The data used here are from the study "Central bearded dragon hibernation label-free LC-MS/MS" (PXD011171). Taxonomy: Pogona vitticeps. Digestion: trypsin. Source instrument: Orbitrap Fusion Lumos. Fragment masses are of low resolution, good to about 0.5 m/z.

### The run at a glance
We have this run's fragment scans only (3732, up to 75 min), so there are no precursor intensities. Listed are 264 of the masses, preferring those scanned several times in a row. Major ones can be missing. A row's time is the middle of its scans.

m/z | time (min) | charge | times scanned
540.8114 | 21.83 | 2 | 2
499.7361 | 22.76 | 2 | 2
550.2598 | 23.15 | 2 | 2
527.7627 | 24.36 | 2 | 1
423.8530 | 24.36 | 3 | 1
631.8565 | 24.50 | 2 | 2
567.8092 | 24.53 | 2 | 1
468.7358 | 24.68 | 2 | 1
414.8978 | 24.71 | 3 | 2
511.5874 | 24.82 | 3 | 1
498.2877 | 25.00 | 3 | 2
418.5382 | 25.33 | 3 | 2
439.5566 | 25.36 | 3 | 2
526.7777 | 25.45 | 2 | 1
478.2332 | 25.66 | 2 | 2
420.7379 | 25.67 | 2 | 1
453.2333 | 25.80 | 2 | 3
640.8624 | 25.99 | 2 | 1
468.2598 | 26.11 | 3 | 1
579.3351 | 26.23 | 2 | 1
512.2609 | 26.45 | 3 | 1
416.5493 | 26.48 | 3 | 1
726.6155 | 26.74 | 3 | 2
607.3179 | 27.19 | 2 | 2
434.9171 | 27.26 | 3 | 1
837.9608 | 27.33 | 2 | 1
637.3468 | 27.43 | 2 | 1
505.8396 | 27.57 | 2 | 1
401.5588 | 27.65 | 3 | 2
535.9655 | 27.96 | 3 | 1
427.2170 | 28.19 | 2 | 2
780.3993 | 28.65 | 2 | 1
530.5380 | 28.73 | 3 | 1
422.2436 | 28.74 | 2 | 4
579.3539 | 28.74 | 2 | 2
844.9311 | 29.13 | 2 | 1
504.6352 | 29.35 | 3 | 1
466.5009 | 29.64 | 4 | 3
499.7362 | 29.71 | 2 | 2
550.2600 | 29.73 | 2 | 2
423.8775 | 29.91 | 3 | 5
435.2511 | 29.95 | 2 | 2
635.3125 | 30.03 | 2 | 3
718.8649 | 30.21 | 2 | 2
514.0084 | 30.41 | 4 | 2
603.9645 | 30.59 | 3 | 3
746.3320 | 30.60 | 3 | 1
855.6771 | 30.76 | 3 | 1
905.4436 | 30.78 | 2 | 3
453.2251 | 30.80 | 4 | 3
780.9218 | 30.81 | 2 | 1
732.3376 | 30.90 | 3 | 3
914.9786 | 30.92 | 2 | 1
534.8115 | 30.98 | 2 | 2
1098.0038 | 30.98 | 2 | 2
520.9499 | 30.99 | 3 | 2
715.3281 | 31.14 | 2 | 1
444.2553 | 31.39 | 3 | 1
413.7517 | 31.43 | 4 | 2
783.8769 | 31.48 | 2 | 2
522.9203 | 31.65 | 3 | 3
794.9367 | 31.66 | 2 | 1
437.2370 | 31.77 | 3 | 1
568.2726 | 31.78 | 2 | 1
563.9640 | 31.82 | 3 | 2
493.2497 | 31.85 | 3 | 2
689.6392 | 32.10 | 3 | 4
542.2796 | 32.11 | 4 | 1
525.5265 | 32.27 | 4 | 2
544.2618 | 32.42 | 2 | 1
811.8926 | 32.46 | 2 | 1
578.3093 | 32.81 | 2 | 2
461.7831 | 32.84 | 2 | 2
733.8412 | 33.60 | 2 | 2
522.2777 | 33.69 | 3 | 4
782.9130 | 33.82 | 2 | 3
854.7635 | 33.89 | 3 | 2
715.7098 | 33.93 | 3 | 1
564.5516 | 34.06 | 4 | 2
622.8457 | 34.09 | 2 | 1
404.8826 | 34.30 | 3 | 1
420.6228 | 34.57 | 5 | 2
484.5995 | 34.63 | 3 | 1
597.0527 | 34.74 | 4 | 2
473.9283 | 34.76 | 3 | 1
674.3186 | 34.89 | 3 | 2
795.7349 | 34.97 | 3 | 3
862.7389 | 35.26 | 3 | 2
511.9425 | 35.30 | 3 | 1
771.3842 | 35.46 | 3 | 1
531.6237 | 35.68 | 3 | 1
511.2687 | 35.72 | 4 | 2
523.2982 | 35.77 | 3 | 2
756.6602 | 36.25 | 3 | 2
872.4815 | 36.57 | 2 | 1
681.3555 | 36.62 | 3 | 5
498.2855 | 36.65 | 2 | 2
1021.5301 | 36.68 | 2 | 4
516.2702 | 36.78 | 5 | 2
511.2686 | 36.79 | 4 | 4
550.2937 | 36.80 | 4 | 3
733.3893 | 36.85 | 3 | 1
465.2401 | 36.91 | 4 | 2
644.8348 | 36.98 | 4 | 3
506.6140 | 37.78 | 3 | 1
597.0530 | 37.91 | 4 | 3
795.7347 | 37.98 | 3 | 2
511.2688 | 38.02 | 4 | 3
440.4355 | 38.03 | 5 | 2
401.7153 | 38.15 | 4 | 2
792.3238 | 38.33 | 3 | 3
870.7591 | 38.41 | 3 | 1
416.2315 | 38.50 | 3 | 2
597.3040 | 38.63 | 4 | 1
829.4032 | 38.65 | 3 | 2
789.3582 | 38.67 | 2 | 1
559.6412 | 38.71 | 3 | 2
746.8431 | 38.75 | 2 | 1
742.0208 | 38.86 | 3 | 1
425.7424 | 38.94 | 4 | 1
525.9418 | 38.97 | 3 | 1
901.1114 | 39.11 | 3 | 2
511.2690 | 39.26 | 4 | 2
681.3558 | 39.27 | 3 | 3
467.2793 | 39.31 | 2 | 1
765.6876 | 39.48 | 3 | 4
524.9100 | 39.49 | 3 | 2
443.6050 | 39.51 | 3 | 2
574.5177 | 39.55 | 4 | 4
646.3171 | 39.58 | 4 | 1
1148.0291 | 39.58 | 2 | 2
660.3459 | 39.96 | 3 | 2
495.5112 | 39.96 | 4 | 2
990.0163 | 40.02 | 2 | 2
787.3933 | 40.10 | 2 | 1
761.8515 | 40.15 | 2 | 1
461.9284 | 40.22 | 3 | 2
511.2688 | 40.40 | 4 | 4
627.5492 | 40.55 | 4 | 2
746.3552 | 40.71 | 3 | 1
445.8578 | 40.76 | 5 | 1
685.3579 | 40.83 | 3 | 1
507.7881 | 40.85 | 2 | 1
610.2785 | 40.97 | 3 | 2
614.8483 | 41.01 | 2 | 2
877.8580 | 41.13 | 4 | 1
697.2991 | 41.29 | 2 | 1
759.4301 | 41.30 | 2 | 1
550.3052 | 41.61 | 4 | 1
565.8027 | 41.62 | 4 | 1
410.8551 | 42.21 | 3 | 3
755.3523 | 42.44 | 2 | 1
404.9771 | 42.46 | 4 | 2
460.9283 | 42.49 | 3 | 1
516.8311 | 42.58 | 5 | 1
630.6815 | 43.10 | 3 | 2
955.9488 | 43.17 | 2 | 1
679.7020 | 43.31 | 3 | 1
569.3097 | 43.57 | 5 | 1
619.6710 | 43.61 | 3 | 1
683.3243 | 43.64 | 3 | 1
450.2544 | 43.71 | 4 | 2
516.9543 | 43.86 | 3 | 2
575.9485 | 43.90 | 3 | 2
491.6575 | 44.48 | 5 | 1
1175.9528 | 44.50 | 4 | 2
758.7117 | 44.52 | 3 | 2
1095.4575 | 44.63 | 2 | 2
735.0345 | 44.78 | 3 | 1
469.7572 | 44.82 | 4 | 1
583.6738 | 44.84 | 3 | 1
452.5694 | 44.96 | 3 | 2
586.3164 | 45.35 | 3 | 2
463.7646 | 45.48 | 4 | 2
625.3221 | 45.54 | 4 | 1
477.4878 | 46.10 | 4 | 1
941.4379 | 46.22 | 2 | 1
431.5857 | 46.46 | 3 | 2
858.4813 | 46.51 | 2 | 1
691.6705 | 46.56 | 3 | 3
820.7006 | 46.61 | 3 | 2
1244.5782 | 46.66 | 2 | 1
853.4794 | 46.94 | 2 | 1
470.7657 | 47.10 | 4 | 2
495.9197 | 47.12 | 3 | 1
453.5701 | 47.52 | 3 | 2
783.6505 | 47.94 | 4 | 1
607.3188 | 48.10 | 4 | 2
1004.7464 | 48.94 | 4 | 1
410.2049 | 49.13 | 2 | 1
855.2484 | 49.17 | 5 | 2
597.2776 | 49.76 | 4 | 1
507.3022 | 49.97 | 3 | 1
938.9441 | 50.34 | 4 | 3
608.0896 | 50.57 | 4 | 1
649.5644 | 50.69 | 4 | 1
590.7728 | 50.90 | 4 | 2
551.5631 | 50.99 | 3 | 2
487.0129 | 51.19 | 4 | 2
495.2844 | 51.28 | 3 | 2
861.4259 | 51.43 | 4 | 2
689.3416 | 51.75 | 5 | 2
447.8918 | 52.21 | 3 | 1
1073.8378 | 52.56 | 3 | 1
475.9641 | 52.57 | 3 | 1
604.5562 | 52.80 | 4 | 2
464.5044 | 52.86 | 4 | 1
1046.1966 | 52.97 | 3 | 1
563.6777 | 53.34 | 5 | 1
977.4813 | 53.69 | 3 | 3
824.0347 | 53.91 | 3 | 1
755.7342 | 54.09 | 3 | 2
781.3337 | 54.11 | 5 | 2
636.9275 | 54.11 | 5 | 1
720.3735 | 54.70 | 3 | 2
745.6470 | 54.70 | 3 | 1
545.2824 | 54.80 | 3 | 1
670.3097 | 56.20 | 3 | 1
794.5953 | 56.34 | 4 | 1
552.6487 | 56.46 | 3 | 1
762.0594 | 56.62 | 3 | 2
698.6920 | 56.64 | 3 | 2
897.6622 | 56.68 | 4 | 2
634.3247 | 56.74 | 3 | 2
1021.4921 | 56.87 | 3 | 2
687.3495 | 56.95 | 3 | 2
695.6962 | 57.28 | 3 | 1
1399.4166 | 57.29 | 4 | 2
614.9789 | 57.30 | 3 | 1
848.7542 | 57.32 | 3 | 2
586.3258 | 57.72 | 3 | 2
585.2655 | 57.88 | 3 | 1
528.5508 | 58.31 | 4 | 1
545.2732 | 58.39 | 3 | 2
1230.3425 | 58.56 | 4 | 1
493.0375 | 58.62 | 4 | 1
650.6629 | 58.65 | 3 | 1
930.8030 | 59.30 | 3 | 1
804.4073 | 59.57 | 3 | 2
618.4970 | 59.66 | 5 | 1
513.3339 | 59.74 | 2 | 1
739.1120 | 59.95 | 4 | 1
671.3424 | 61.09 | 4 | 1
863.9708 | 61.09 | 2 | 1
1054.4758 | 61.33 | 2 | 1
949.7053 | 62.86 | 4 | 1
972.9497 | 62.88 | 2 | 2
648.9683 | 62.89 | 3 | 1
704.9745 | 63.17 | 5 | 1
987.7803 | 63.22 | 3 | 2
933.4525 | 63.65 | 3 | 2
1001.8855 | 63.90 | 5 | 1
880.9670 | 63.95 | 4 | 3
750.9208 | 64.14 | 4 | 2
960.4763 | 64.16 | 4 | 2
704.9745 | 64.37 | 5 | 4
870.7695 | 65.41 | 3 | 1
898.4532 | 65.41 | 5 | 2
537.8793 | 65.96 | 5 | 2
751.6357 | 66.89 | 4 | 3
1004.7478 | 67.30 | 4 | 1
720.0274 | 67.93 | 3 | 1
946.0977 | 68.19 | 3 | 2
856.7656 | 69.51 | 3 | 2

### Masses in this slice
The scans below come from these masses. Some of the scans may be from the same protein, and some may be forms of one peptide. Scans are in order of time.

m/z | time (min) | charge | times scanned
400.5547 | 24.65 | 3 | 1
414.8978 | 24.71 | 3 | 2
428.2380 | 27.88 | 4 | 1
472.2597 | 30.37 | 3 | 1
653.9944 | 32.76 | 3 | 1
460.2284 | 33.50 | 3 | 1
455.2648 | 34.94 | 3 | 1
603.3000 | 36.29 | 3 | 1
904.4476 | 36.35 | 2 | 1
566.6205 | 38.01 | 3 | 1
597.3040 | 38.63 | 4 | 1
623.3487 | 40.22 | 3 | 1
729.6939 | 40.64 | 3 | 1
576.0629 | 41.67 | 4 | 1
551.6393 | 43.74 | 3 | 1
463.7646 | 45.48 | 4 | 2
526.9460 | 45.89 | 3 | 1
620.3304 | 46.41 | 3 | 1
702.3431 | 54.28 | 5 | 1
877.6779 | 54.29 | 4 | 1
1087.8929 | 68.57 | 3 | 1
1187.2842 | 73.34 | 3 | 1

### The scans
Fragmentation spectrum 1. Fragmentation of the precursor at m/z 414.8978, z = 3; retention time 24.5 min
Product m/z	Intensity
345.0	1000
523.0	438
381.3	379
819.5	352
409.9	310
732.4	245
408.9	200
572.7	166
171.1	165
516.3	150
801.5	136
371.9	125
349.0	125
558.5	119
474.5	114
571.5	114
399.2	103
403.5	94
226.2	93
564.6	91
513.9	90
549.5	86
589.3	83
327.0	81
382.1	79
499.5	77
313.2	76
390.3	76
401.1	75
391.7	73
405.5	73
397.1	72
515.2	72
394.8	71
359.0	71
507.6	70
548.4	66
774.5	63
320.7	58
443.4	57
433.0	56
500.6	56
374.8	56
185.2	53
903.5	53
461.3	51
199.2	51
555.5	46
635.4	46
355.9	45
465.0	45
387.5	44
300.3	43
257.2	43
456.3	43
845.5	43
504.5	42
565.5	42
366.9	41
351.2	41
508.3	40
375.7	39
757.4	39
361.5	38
What it could be:
1. TPPKSPSSAKSR 99%
From: Microtubule-associated protein (LOC110082048, A0ABM5GRP7)
What each peak is: y3+ at 390.3, y4+ at 461.3, y5+ at 548.4, y6+ at 635.4, y7+ at 732.4, y7++ at 366.9, y8+ at 819.5, y9++ at 474.5, y10++ at 523.0, y11++ at 571.5, y11+++ at 381.3, b2+ at 199.2, y10-H2O++ at 513.9, a2+ at 171.1, precursor-H2O+++ at 408.9

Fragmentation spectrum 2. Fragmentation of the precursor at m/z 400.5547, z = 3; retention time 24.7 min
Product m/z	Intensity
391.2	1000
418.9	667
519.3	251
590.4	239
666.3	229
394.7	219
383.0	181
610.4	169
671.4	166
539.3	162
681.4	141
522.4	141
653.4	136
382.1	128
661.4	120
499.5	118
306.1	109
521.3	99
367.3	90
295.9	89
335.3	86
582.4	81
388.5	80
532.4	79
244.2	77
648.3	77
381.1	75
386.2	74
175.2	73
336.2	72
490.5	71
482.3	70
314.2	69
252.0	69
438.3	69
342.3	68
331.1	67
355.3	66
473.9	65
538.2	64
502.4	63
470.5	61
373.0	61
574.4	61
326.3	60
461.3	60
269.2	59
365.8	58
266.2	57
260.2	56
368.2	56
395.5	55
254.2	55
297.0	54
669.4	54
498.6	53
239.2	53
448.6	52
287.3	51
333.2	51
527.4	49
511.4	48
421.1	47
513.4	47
What it could be:
1. RPPSTAAKSER 99%
From: Microtubule-associated protein (LOC110082048, A0ABM5GRP7)
What each peak is: y1+ at 175.2, y3+ at 391.2, y4+ at 519.3, y5+ at 590.4, y5++ at 295.9, y6+ at 661.4, y7++ at 382.1, y10++ at 522.4, b2+ at 254.2, b4+ at 438.3, b5+ at 539.3, b6+ at 610.4, b6++ at 306.1, b7+ at 681.4, b5-H2O+ at 521.3, precursor-H2O+++ at 394.7

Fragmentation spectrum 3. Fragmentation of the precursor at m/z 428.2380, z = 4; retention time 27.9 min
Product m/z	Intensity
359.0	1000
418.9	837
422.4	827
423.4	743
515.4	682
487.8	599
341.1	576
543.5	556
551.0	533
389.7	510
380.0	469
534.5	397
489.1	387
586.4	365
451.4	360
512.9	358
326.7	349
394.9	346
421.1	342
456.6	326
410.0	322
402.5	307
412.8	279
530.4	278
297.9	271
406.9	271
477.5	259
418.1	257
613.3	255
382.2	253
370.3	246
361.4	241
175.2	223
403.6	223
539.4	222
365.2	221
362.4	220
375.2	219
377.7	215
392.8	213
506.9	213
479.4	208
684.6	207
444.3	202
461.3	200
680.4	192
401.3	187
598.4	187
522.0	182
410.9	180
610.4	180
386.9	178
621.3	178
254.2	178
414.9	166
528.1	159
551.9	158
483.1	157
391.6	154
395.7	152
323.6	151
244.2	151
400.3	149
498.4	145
Against scan 2, the neutral mass is about 510.28 Da heavier. Recurring here: that scan's b2+, b5+ and b6+. Shifted by that mass, divided by the ion's charge: that scan's y5++ to 551.0 (y10++ here).
What it could be:
1. RPPSTAAKSERGEPVK 99%
From: Microtubule-associated protein (LOC110082048, A0ABM5GRP7)
What each peak is: y8++ at 451.4, y9++ at 515.4, y10++ at 551.0, y11++ at 586.4, y13++ at 680.4, b2+ at 254.2, b5+ at 539.4, b6+ at 610.4, b13++ at 684.6, b14+++ at 489.1

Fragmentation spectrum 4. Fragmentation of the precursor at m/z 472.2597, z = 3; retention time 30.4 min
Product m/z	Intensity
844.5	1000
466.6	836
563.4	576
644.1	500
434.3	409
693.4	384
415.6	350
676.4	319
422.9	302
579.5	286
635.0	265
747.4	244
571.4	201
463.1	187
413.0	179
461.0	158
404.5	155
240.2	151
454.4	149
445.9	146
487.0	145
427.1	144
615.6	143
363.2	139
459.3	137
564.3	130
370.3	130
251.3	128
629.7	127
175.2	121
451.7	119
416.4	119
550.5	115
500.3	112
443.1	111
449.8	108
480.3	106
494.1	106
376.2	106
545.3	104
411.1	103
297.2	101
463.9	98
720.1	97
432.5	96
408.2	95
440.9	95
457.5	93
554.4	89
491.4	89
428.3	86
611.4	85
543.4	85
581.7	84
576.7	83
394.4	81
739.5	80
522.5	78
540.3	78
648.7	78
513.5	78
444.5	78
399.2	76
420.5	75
What it could be:
1. KEGQKPALEASTR 99%
From: Zinc finger protein 638 isoform X2 (ZNF638, A0ABM5GKU6)
What each peak is: y1+ at 175.2, y3+ at 363.2, y4+ at 434.3, y5+ at 563.4, y6+ at 676.4, y7+ at 747.4, y8+ at 844.5, y8++ at 422.9, y9++ at 487.0, y11++ at 579.5, y12++ at 644.1, b5+ at 571.4, b7+ at 739.5, b7++ at 370.3, b9++ at 491.4, b3-H2O+ at 297.2, precursor-H2O+++ at 466.6, y5+ isotope at 564.3

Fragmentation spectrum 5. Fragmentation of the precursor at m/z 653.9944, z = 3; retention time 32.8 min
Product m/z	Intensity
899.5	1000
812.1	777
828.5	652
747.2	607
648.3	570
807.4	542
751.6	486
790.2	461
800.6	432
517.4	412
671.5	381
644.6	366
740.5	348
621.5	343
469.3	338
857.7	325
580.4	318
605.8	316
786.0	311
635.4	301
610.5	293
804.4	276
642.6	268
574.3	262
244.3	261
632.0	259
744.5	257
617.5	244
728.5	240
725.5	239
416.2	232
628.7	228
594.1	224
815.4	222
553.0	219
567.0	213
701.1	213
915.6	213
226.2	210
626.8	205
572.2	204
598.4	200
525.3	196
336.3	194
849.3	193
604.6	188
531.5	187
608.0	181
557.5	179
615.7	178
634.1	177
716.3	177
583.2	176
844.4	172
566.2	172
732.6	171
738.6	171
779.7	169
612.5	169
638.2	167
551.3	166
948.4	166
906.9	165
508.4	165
What it could be:
1. MDSKDKNEIATEEPKPK 99%
From: Microtubule-associated protein (LOC110082048, A0ABM5GRP7)
What each peak is: y2+ at 244.3, y4+ at 469.3, y5+ at 598.4, y7+ at 828.5, y8+ at 899.5, y11++ at 628.7, y15++ at 857.7, y15+++ at 572.2, b8+ at 948.4, b9++ at 531.5, b10++ at 567.0, b11++ at 617.5, precursor-H2O+++ at 648.3

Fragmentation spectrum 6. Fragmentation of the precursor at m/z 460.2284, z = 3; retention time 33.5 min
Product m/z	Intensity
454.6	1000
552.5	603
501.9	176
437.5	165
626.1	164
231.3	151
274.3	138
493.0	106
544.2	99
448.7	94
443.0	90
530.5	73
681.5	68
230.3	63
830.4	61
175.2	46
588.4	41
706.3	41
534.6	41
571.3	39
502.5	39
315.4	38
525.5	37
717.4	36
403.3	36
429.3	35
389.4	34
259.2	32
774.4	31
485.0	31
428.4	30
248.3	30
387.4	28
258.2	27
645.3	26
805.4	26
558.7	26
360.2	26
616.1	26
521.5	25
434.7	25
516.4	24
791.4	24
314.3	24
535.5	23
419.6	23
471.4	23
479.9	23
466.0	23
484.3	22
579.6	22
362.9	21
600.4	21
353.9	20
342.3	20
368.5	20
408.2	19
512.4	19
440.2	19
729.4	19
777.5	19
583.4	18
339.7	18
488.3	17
What it could be:
1. QFTEREQGEVR 99%
From: Ubiquitin carboxyl-terminal hydrolase (UCHL1, A0A6J0T016)
What each peak is: y1+ at 175.2, y2+ at 274.3, y3+ at 403.3, y5+ at 588.4, y6+ at 717.4, y7++ at 437.5, y8++ at 501.9, y9++ at 552.5, y10++ at 626.1, b6+ at 791.4, y8-H2O++ at 493.0, b2-H2O+ at 258.2, b2-NH3+ at 259.2, b3-NH3+ at 360.2, a2+ at 248.3, precursor-H2O+++ at 454.6

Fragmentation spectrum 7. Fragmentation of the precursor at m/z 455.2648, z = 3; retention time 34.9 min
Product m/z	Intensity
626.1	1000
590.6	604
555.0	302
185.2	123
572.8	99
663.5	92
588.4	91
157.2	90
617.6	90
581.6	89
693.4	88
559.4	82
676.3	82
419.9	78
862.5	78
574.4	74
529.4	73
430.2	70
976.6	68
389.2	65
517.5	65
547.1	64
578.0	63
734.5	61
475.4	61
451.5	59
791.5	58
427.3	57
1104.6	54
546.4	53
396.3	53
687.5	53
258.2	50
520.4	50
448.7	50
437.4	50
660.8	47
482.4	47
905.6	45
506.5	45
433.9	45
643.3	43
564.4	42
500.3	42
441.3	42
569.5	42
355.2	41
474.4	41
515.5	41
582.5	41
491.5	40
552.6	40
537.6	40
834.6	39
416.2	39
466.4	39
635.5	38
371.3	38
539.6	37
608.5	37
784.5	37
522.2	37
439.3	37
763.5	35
What it could be:
1. IAAPRAPVAQNQK 99%
From: Microtubule-associated protein (LOC110082048, A0ABM5GRP7)
What each peak is: y5+ at 588.4, y6+ at 687.5, y7+ at 784.5, y9++ at 506.5, y10++ at 555.0, y11++ at 590.6, y12++ at 626.1, b2+ at 185.2, y2-NH3+ at 258.2, y3-H2O+ at 371.3, a2+ at 157.2

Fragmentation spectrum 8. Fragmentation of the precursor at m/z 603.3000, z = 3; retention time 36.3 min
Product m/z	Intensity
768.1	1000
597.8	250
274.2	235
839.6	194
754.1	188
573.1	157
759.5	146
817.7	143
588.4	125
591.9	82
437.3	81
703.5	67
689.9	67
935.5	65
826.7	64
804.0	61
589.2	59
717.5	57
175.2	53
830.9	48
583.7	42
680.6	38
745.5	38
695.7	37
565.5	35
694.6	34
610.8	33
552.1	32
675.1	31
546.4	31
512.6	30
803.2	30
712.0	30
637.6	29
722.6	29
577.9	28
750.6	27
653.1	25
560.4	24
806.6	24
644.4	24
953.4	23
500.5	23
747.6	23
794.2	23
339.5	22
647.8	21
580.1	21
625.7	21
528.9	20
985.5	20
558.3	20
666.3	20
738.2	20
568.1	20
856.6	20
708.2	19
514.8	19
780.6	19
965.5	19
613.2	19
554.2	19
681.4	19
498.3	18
Against scan 6, the neutral mass is about 429.21 Da heavier. Shared peaks include that scan's y1+, y5+, y6+ and y7++.
What it could be:
1. IC(cam)RQFTEREQGEVR 99%
From: Ubiquitin carboxyl-terminal hydrolase (UCHL1, A0A6J0T016)
What each peak is: y1+ at 175.2, y5+ at 588.4, y6+ at 717.5, y7++ at 437.3, y11++ at 689.9, b4+ at 558.3, b6+ at 806.6, b7+ at 935.5, b8++ at 546.4, b9++ at 610.8, b11++ at 703.5, b13++ at 817.7, y2+ or b2+ at 274.2, b12++ or y12++ at 768.1, precursor-H2O+++ at 597.8, y5+ isotope at 589.2

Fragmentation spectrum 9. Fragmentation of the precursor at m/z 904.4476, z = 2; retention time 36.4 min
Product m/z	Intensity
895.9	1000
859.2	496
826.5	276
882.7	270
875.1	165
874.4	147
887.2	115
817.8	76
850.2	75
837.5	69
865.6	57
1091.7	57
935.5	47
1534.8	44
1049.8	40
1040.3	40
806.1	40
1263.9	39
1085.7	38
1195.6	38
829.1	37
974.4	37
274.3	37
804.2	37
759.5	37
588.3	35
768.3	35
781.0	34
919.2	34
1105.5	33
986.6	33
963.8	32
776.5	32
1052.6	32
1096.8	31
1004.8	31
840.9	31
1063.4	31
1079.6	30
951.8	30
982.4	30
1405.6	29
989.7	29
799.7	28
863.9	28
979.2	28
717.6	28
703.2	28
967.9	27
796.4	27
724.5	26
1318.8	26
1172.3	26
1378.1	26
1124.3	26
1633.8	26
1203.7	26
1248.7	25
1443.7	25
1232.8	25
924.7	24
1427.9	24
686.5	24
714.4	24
Same neutral mass as scan 8, in a different charge state and at about the same time. The peaks in common include that scan's b7+, y5+ and y6+.
What it could be:
1. IC(cam)RQFTEREQGEVR 99%
From: Ubiquitin carboxyl-terminal hydrolase (UCHL1, A0A6J0T016)
What each peak is: y5+ at 588.3, y6+ at 717.6, b7+ at 935.5, b8+ at 1091.7, b13+ at 1633.8, y9-H2O+ at 1085.7, y10-H2O+ at 1232.8, b9-NH3+ at 1203.7, precursor-H2O++ at 895.9

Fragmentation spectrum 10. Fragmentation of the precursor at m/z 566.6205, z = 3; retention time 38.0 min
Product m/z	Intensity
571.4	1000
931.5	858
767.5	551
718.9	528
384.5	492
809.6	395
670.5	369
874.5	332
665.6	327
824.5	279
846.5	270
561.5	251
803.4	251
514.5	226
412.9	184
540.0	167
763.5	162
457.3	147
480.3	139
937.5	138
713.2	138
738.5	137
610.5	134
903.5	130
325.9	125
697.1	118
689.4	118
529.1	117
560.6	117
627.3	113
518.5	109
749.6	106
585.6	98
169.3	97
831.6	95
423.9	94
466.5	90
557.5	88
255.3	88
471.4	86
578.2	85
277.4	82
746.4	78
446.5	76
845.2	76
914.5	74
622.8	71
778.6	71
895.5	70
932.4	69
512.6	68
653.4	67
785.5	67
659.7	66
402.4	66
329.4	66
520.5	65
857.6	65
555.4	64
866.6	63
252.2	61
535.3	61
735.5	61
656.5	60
What it could be:
1. AERFGQGGAGPVGGQGPR 99%
From: Splicing factor, proline- and glutamine-rich isoform X1 (SFPQ, A0A6J0UV14)
What each peak is: y4+ at 457.3, y5+ at 514.5, y6+ at 571.4, y7+ at 670.5, y8+ at 767.5, y8++ at 384.5, y9+ at 824.5, y9++ at 412.9, y10+ at 895.5, b6+ at 689.4, b7+ at 746.4, b8+ at 803.4, b8++ at 402.4, b9+ at 874.5, b10+ at 931.5, b10++ at 466.5, y7-NH3+ at 653.4, b8-H2O+ at 785.5, b10-NH3+ at 914.5, b12-H2O++ at 555.4, y16++ or y8-H2O+ at 749.6, b10+ isotope at 932.4

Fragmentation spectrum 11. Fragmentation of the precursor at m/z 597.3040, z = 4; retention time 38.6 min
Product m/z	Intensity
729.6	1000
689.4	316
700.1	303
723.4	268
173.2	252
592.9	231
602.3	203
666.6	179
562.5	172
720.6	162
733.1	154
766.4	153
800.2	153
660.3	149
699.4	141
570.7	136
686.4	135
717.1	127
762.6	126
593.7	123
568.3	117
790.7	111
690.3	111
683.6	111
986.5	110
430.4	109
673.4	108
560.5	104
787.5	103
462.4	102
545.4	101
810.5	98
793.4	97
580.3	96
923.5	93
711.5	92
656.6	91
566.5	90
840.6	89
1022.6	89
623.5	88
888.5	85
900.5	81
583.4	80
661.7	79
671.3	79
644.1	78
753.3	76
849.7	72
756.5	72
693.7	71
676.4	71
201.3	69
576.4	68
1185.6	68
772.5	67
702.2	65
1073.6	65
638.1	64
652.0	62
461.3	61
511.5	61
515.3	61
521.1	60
What it could be:
1. AKTDHGAEIVYKSPTVSGDASPR 99%
From: Microtubule-associated protein (LOC110082048, A0ABM5GRP7)
What each peak is: y4+ at 430.4, y5+ at 545.4, y6+ at 602.3, y7+ at 689.4, y10+ at 986.5, y11+ at 1073.6, y21+++ at 729.6, y22+++ at 772.5, b8+ at 810.5, b9+ at 923.5, b9++ at 462.4, b10+ at 1022.6, b11+ at 1185.6, b15++ at 800.2, b16++ at 849.7, y7-H2O+ at 671.3, b8-NH3+ at 793.4, b16-H2O++ at 840.6, b21-H2O+++ or b21-NH3+++ at 700.1, y7+ isotope at 690.3

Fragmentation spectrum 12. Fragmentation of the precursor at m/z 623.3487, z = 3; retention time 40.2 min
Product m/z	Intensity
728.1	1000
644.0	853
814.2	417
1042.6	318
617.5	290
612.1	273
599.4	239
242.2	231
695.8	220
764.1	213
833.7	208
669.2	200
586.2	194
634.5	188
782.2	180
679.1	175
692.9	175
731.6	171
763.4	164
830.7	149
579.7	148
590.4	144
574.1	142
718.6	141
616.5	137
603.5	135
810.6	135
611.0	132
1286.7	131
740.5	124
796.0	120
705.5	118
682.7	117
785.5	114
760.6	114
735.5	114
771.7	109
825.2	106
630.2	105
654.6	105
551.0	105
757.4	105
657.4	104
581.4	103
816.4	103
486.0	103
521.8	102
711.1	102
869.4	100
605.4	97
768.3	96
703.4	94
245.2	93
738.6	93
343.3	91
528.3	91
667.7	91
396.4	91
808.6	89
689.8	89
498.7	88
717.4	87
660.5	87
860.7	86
What it could be:
1. LQTAPAPM(ox)PDLKNIKSK 98%
From: Microtubule-associated protein (LOC110082048, A0ABM5GRP7)
What each peak is: y6+ at 717.4, y7+ at 830.7, y9+ at 1042.6, y9++ at 521.8, y11+ at 1286.7, y11++ at 644.0, y13++ at 728.1, y13+++ at 486.0, y14++ at 763.4, y15++ at 814.2, b2+ at 242.2, b3+ at 343.3, precursor-H2O+++ at 617.5

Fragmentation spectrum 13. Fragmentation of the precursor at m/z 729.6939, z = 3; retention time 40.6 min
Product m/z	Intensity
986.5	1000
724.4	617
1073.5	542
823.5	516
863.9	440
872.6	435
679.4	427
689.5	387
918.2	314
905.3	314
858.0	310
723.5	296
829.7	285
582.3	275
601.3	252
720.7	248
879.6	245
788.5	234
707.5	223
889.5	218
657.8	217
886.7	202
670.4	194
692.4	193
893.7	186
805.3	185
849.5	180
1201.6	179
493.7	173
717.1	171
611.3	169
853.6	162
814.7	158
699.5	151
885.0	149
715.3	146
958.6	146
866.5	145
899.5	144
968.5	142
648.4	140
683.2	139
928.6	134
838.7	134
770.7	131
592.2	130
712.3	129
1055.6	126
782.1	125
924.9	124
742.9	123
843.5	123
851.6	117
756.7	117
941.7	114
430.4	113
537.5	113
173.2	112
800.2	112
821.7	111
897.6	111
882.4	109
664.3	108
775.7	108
Compared with scan 11, the neutral mass is about 199.13 Da lighter. Recurring here: that scan's y4+, y7+ and y11+. Moved by the same mass: that scan's b8+ to 611.3 (b6+ here), b9+ to 724.4 (b7+ here), b10+ to 823.5 (b8+ here).
What it could be:
1. TDHGAEIVYKSPTVSGDASPR 99%
From: Microtubule-associated protein (LOC110082048, A0ABM5GRP7)
What each peak is: y4+ at 430.4, y7+ at 689.5, y8+ at 788.5, y9+ at 889.5, y11+ at 1073.5, y11++ at 537.5, y13++ at 683.2, y16++ at 853.6, b6+ at 611.3, b7+ at 724.4, b8+ at 823.5, b17++ at 879.6, y11-H2O+ at 1055.6, b11++ or y12++ at 601.3, b19++ or a9+ at 958.6, b9-H2O+ or y10-H2O+ at 968.5, b9+ or y10+ at 986.5, b11+ or y12+ at 1201.6

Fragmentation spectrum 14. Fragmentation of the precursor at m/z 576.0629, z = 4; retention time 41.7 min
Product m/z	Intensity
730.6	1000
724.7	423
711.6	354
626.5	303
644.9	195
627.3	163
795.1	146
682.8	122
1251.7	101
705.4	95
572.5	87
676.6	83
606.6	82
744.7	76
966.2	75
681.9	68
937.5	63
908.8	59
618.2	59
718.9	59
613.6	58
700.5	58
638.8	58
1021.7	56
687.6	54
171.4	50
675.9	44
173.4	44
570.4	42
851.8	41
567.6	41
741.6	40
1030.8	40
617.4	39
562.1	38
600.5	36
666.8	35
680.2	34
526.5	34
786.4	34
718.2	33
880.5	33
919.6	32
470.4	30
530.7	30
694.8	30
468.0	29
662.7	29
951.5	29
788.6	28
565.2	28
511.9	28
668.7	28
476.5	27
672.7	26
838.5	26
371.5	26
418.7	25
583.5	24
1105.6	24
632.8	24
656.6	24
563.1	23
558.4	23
What it could be:
1. IGSLDNITHVPGGGNKKIESHK 99%
From: Microtubule-associated protein (LOC110082048, A0ABM5GRP7)
What each peak is: y6+ at 741.6, y12+ at 1251.7, y12++ at 626.5, y13++ at 675.9, y15++ at 795.1, y17++ at 908.8, b9+ at 951.5, y20-H2O+++ or y20-NH3+++ at 705.4

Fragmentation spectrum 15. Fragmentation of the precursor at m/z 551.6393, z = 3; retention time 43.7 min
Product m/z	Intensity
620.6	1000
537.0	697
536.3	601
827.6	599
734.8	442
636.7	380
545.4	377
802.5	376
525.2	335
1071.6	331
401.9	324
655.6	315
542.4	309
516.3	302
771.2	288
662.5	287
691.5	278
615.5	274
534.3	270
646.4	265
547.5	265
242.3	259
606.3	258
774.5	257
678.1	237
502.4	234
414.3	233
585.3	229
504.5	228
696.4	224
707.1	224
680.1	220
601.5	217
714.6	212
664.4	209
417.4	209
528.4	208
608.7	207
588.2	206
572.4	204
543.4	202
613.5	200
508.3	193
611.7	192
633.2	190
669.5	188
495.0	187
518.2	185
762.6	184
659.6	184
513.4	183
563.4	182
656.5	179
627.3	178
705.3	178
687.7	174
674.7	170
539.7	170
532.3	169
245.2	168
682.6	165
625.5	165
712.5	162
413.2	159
Against scan 12, this peptide measures about 215.13 Da lighter. Shifted by that mass, divided by the ion's charge: scan 12's y6+ to 502.4 (y4+ here), y7+ to 615.5 (y5+ here), y9+ to 827.6 (y7+ here), y11+ to 1071.6 (y9+ here), y11++ to 536.3 (y9++ here).
What it could be:
1. LQTAPAPM(ox)PDLKNIK 99%
From: Microtubule-associated protein (LOC110082048, A0ABM5GRP7)
What each peak is: y4+ at 502.4, y5+ at 615.5, y7+ at 827.6, y9+ at 1071.6, y9++ at 536.3, y11++ at 620.6, y12++ at 655.6, y6-H2O+ at 712.5, b2+ or y2-H2O+ at 242.3, b4+ or y7++ at 414.3

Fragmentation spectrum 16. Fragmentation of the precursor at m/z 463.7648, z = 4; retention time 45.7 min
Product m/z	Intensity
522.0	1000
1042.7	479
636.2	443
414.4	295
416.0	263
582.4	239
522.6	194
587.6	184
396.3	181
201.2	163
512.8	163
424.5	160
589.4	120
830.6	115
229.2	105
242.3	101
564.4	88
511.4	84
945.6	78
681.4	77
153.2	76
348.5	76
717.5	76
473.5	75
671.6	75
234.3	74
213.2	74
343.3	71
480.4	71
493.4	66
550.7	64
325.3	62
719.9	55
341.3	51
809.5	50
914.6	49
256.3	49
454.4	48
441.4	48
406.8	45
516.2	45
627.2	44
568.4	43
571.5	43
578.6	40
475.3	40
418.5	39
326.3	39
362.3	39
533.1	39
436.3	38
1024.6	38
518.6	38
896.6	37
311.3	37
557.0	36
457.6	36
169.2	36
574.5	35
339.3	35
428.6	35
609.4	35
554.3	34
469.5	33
Relative to scan 12, the neutral mass is about 15.99 Da lighter. The peaks in common include scan 12's b2+, b3+, y6+, y7+, y9+ and y9++. Shifted by that mass, divided by the ion's charge: that scan's y11++ to 636.2, y13++ to 719.9.
What it could be:
1. LQTAPAPMPDLKNIKSK 99%
From: Microtubule-associated protein (LOC110082048, A0ABM5GRP7)
What each peak is: y2+ at 234.3, y3+ at 362.3, y4+ at 475.3, y5+ at 589.4, y6+ at 717.5, y7+ at 830.6, y7++ at 416.0, y8+ at 945.6, y8++ at 473.5, y9+ at 1042.7, y9++ at 522.0, y10++ at 587.6, y11++ at 636.2, y11+++ at 424.5, y12++ at 671.6, y13++ at 719.9, b2+ at 242.3, b3+ at 343.3, b4+ at 414.4, b5+ at 511.4, b6+ at 582.4, b9++ at 454.4, b11++ at 568.4, y5-H2O+ at 571.5, y9-H2O+ at 1024.6, y9-H2O++ at 512.8, b3-H2O+ at 325.3, b4-H2O+ at 396.3, b5-H2O+ at 493.4, b6-H2O+ at 564.4

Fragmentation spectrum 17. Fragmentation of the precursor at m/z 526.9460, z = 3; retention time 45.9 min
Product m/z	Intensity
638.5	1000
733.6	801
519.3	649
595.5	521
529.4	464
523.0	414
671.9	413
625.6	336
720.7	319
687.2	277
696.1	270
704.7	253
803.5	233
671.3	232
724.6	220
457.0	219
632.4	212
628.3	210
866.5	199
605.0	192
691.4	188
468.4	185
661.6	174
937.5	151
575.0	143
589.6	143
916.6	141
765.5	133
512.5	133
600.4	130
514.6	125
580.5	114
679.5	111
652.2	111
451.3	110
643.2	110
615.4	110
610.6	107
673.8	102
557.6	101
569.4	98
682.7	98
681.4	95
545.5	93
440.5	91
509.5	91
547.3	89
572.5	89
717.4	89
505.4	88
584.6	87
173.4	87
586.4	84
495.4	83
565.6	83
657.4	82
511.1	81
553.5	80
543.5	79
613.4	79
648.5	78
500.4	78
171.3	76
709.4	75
What it could be:
1. IGSLDNITHVPGGGNK 99%
From: Microtubule-associated protein (LOC110082048, A0ABM5GRP7)
What each peak is: y6+ at 529.4, y7+ at 628.3, y8+ at 765.5, y9+ at 866.5, y11++ at 547.3, y12++ at 605.0, y13++ at 661.6, y15++ at 733.6, b2+ at 171.3, b6+ at 600.4

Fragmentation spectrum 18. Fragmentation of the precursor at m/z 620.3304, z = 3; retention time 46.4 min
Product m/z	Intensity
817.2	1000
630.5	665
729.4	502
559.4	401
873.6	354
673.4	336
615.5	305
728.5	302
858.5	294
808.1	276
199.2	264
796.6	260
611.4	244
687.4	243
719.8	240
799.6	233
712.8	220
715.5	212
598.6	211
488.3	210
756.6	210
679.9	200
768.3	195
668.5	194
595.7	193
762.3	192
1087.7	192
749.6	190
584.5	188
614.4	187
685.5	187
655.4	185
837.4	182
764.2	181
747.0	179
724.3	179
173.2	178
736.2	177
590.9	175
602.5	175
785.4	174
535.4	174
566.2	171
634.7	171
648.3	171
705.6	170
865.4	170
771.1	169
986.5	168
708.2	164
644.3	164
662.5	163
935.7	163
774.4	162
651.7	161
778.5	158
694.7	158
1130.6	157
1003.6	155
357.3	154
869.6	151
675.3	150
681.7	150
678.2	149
What it could be:
1. LLC(cam)QEKTQEVAALEAR 99%
From: Rho guanine nucleotide exchange factor 2 (ARHGEF2, A0ABM5F451)
What each peak is: y4+ at 488.3, y5+ at 559.4, y6+ at 630.5, y7+ at 729.4, y8+ at 858.5, y9+ at 986.5, y10+ at 1087.7, y14++ at 817.2, y15++ at 873.6, b5+ at 644.3, b9+ at 1130.6, b9++ at 566.2, b10++ at 615.5, y3-H2O+ at 357.3, a2+ at 199.2, precursor-H2O+++ at 614.4

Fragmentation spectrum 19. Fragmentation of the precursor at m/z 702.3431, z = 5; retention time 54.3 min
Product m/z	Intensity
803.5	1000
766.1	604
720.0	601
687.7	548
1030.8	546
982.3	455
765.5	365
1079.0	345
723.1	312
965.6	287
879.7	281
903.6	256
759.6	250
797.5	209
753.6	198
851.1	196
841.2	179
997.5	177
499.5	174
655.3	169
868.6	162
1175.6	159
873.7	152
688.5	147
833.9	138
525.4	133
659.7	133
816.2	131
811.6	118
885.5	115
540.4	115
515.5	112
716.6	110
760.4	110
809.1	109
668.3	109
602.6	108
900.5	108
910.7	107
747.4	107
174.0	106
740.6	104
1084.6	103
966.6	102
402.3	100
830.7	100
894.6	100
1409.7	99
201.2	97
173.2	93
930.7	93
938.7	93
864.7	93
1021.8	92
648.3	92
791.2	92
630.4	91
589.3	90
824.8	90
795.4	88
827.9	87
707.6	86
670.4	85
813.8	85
What it could be:
1. SLPAGDALYQSFTPPPASRAGEPLSPGC(cam)HSFHR 90%
From: Rho guanine nucleotide exchange factor 2 (ARHGEF2, A0ABM5F451)
What each peak is: y7+ at 900.5, y8+ at 997.5, y9+ at 1084.6, y18++ at 982.3, y18+++ at 655.3, y19++ at 1030.8, y19+++ at 687.7, y20++ at 1079.0, y20+++ at 720.0, y21+++ at 753.6, b2+ at 201.2, a2+ at 173.2

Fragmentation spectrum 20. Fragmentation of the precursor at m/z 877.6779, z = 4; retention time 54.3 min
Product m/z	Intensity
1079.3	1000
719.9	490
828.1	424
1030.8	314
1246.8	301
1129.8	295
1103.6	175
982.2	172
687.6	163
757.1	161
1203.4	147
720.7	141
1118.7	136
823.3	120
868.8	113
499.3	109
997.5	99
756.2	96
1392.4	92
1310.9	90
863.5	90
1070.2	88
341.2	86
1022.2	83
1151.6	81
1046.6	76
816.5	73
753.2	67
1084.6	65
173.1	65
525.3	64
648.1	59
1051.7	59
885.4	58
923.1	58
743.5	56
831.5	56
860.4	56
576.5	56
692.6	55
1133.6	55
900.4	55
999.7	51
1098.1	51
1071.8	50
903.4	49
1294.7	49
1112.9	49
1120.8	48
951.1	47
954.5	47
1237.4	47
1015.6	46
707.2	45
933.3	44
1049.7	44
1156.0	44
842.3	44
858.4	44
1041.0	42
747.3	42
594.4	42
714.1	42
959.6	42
Same neutral mass as scan 19, at another charge and at about the same time. Shared peaks include that scan's y7+, y8+, y9+, y18++, y19++, y19+++, y20++ and y20+++.
What it could be:
1. SLPAGDALYQSFTPPPASRAGEPLSPGC(cam)HSFHR 90%
From: Rho guanine nucleotide exchange factor 2 (ARHGEF2, A0ABM5F451)
What each peak is: y7+ at 900.4, y8+ at 997.5, y8++ at 499.3, y9+ at 1084.6, y11+ at 1294.7, y18++ at 982.2, y19++ at 1030.8, y19+++ at 687.6, y20++ at 1079.3, y20+++ at 719.9, y21++ at 1129.8, y22++ at 1203.4, y23++ at 1246.8, y24++ at 1310.9, y25++ at 1392.4, b11+ at 1103.6, b23++ at 1156.0, y20-H2O++ at 1070.2, b7-H2O+ at 594.4, a2+ at 173.1, a4+ at 341.2, a9+ at 860.4

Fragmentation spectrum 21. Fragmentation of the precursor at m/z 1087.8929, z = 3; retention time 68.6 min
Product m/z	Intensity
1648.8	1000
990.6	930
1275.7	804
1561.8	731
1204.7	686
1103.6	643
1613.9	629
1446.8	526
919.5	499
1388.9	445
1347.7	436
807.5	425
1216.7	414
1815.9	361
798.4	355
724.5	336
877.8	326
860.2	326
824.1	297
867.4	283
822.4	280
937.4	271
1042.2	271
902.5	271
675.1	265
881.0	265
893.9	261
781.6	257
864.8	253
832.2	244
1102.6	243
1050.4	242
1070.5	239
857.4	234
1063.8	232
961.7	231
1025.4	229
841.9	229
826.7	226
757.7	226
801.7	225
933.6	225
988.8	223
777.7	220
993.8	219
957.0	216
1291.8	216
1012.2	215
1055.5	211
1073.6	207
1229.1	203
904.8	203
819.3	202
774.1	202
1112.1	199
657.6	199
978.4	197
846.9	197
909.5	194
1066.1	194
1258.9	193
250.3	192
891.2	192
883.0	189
What it could be:
1. RLSNVSSTGSINMVDSPQLATLADEVSASLAK 90%
From: Microtubule-associated protein (LOC110082048, A0ABM5GRP7)
What each peak is: y9+ at 919.5, y10+ at 990.6, y11+ at 1103.6, y12+ at 1204.7, y13+ at 1275.7, y14+ at 1388.9, y16+ at 1613.9, y16++ at 807.5, y18+ at 1815.9, b9+ at 902.5, b11+ at 1102.6, b12+ at 1216.7, b13+ at 1347.7, b14+ at 1446.8, b15+ at 1561.8, b15++ at 781.6, b16+ at 1648.8, b18++ at 937.4, y16-H2O++ at 798.4

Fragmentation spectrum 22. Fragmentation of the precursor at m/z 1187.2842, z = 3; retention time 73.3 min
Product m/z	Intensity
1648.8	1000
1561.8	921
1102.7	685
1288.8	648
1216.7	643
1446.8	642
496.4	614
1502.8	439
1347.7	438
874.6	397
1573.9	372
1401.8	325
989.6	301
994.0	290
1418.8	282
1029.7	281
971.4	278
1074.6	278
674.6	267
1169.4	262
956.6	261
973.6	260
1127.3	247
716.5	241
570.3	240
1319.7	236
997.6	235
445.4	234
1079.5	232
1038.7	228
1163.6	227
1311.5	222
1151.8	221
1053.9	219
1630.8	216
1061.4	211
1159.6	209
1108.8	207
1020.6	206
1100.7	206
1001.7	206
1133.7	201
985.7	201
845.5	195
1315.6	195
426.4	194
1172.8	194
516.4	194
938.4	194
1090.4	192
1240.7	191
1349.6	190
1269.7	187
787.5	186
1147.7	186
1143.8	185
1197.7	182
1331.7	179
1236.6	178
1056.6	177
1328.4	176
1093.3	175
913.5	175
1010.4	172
Compared with scan 21, the neutral mass is about 298.17 Da heavier. Shared peaks include that scan's b12+, b13+, b14+, b15+ and b16+. Shifted by that mass: that scan's y10+ to 1288.8 (y13+ here), y11+ to 1401.8 (y14+ here), y12+ to 1502.8 (y15+ here), y13+ to 1573.9 (y16+ here).
What it could be:
1. RLSNVSSTGSINMVDSPQLATLADEVSASLAKQGL 99%
From: Microtubule-associated protein (LOC110082048, A0ABM5GRP7)
What each peak is: y4+ at 445.4, y5+ at 516.4, y7+ at 716.5, y8+ at 787.5, y9+ at 874.6, y10+ at 973.6, y13+ at 1288.8, y14+ at 1401.8, y15+ at 1502.8, y16+ at 1573.9, b5+ at 570.3, b8+ at 845.5, b10+ at 989.6, b12+ at 1216.7, b13+ at 1347.7, b13++ at 674.6, b14+ at 1446.8, b15+ at 1561.8, b16+ at 1648.8, b19++ at 994.0, b20++ at 1029.7, b16-H2O+ at 1630.8, b20-H2O++ at 1020.6, a13+ at 1319.7, a14+ at 1418.8, y19++ or y10-NH3+ at 956.6, y11+ or b11+ at 1102.7

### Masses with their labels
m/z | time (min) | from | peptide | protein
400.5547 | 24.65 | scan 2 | RPPSTAAKSER | Microtubule-associated protein (A0ABM5GRP7)
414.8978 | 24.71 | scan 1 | TPPKSPSSAKSR | Microtubule-associated protein (A0ABM5GRP7)
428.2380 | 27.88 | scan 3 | RPPSTAAKSERGEPVK | Microtubule-associated protein (A0ABM5GRP7)
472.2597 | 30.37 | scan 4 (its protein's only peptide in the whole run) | KEGQKPALEASTR | ZNF638 (rests on one peptide)
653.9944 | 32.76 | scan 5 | MDSKDKNEIATEEPKPK | Microtubule-associated protein (A0ABM5GRP7)
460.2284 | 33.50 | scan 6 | QFTEREQGEVR | UCHL1
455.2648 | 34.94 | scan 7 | IAAPRAPVAQNQK | Microtubule-associated protein (A0ABM5GRP7)
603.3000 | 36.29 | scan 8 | IC(cam)RQFTEREQGEVR | UCHL1
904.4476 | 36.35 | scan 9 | IC(cam)RQFTEREQGEVR | UCHL1
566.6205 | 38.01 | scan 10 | AERFGQGGAGPVGGQGPR | SFPQ
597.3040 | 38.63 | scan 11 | AKTDHGAEIVYKSPTVSGDASPR | Microtubule-associated protein (A0ABM5GRP7)
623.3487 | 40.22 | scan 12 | LQTAPAPM(ox)PDLKNIKSK | Microtubule-associated protein (A0ABM5GRP7)
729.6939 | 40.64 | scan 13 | TDHGAEIVYKSPTVSGDASPR | Microtubule-associated protein (A0ABM5GRP7)
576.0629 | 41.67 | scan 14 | IGSLDNITHVPGGGNKKIESHK | Microtubule-associated protein (A0ABM5GRP7)
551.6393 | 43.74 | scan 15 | LQTAPAPM(ox)PDLKNIK | Microtubule-associated protein (A0ABM5GRP7)
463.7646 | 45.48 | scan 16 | LQTAPAPMPDLKNIKSK | Microtubule-associated protein (A0ABM5GRP7)
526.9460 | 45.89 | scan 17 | IGSLDNITHVPGGGNK | Microtubule-associated protein (A0ABM5GRP7)
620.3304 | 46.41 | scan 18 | LLC(cam)QEKTQEVAALEAR | ARHGEF2
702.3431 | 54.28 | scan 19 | SLPAGDALYQSFTPPPASRAGEPLSPGC(cam)HSFHR | ARHGEF2
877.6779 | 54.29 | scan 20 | SLPAGDALYQSFTPPPASRAGEPLSPGC(cam)HSFHR | ARHGEF2
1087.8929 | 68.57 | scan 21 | RLSNVSSTGSINMVDSPQLATLADEVSASLAK | Microtubule-associated protein (A0ABM5GRP7)
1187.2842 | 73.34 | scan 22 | RLSNVSSTGSINMVDSPQLATLADEVSASLAKQGL | Microtubule-associated protein (A0ABM5GRP7)

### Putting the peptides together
- Scans 1, 2, 3, 5, 7, 11, 12, 13, 14, 15, 16, 17, 21 and 22: 13 peptides of Microtubule-associated protein (LOC110082048, A0ABM5GRP7). These scans cover residues 233-249, 325-337, 367-382, 423-451, 546-567 and 576-633 of its 633 residues.
- Scans 6, 8 and 9: 2 peptides of Ubiquitin carboxyl-terminal hydrolase (UCHL1, A0A6J0T016). These scans cover residues 201-214 of its 224 residues.
- Scans 18, 19 and 20: 2 peptides of Rho guanine nucleotide exchange factor 2 (ARHGEF2, A0ABM5F451). These scans cover residues 1046-1061 and 1105-1137 of its 1211 residues.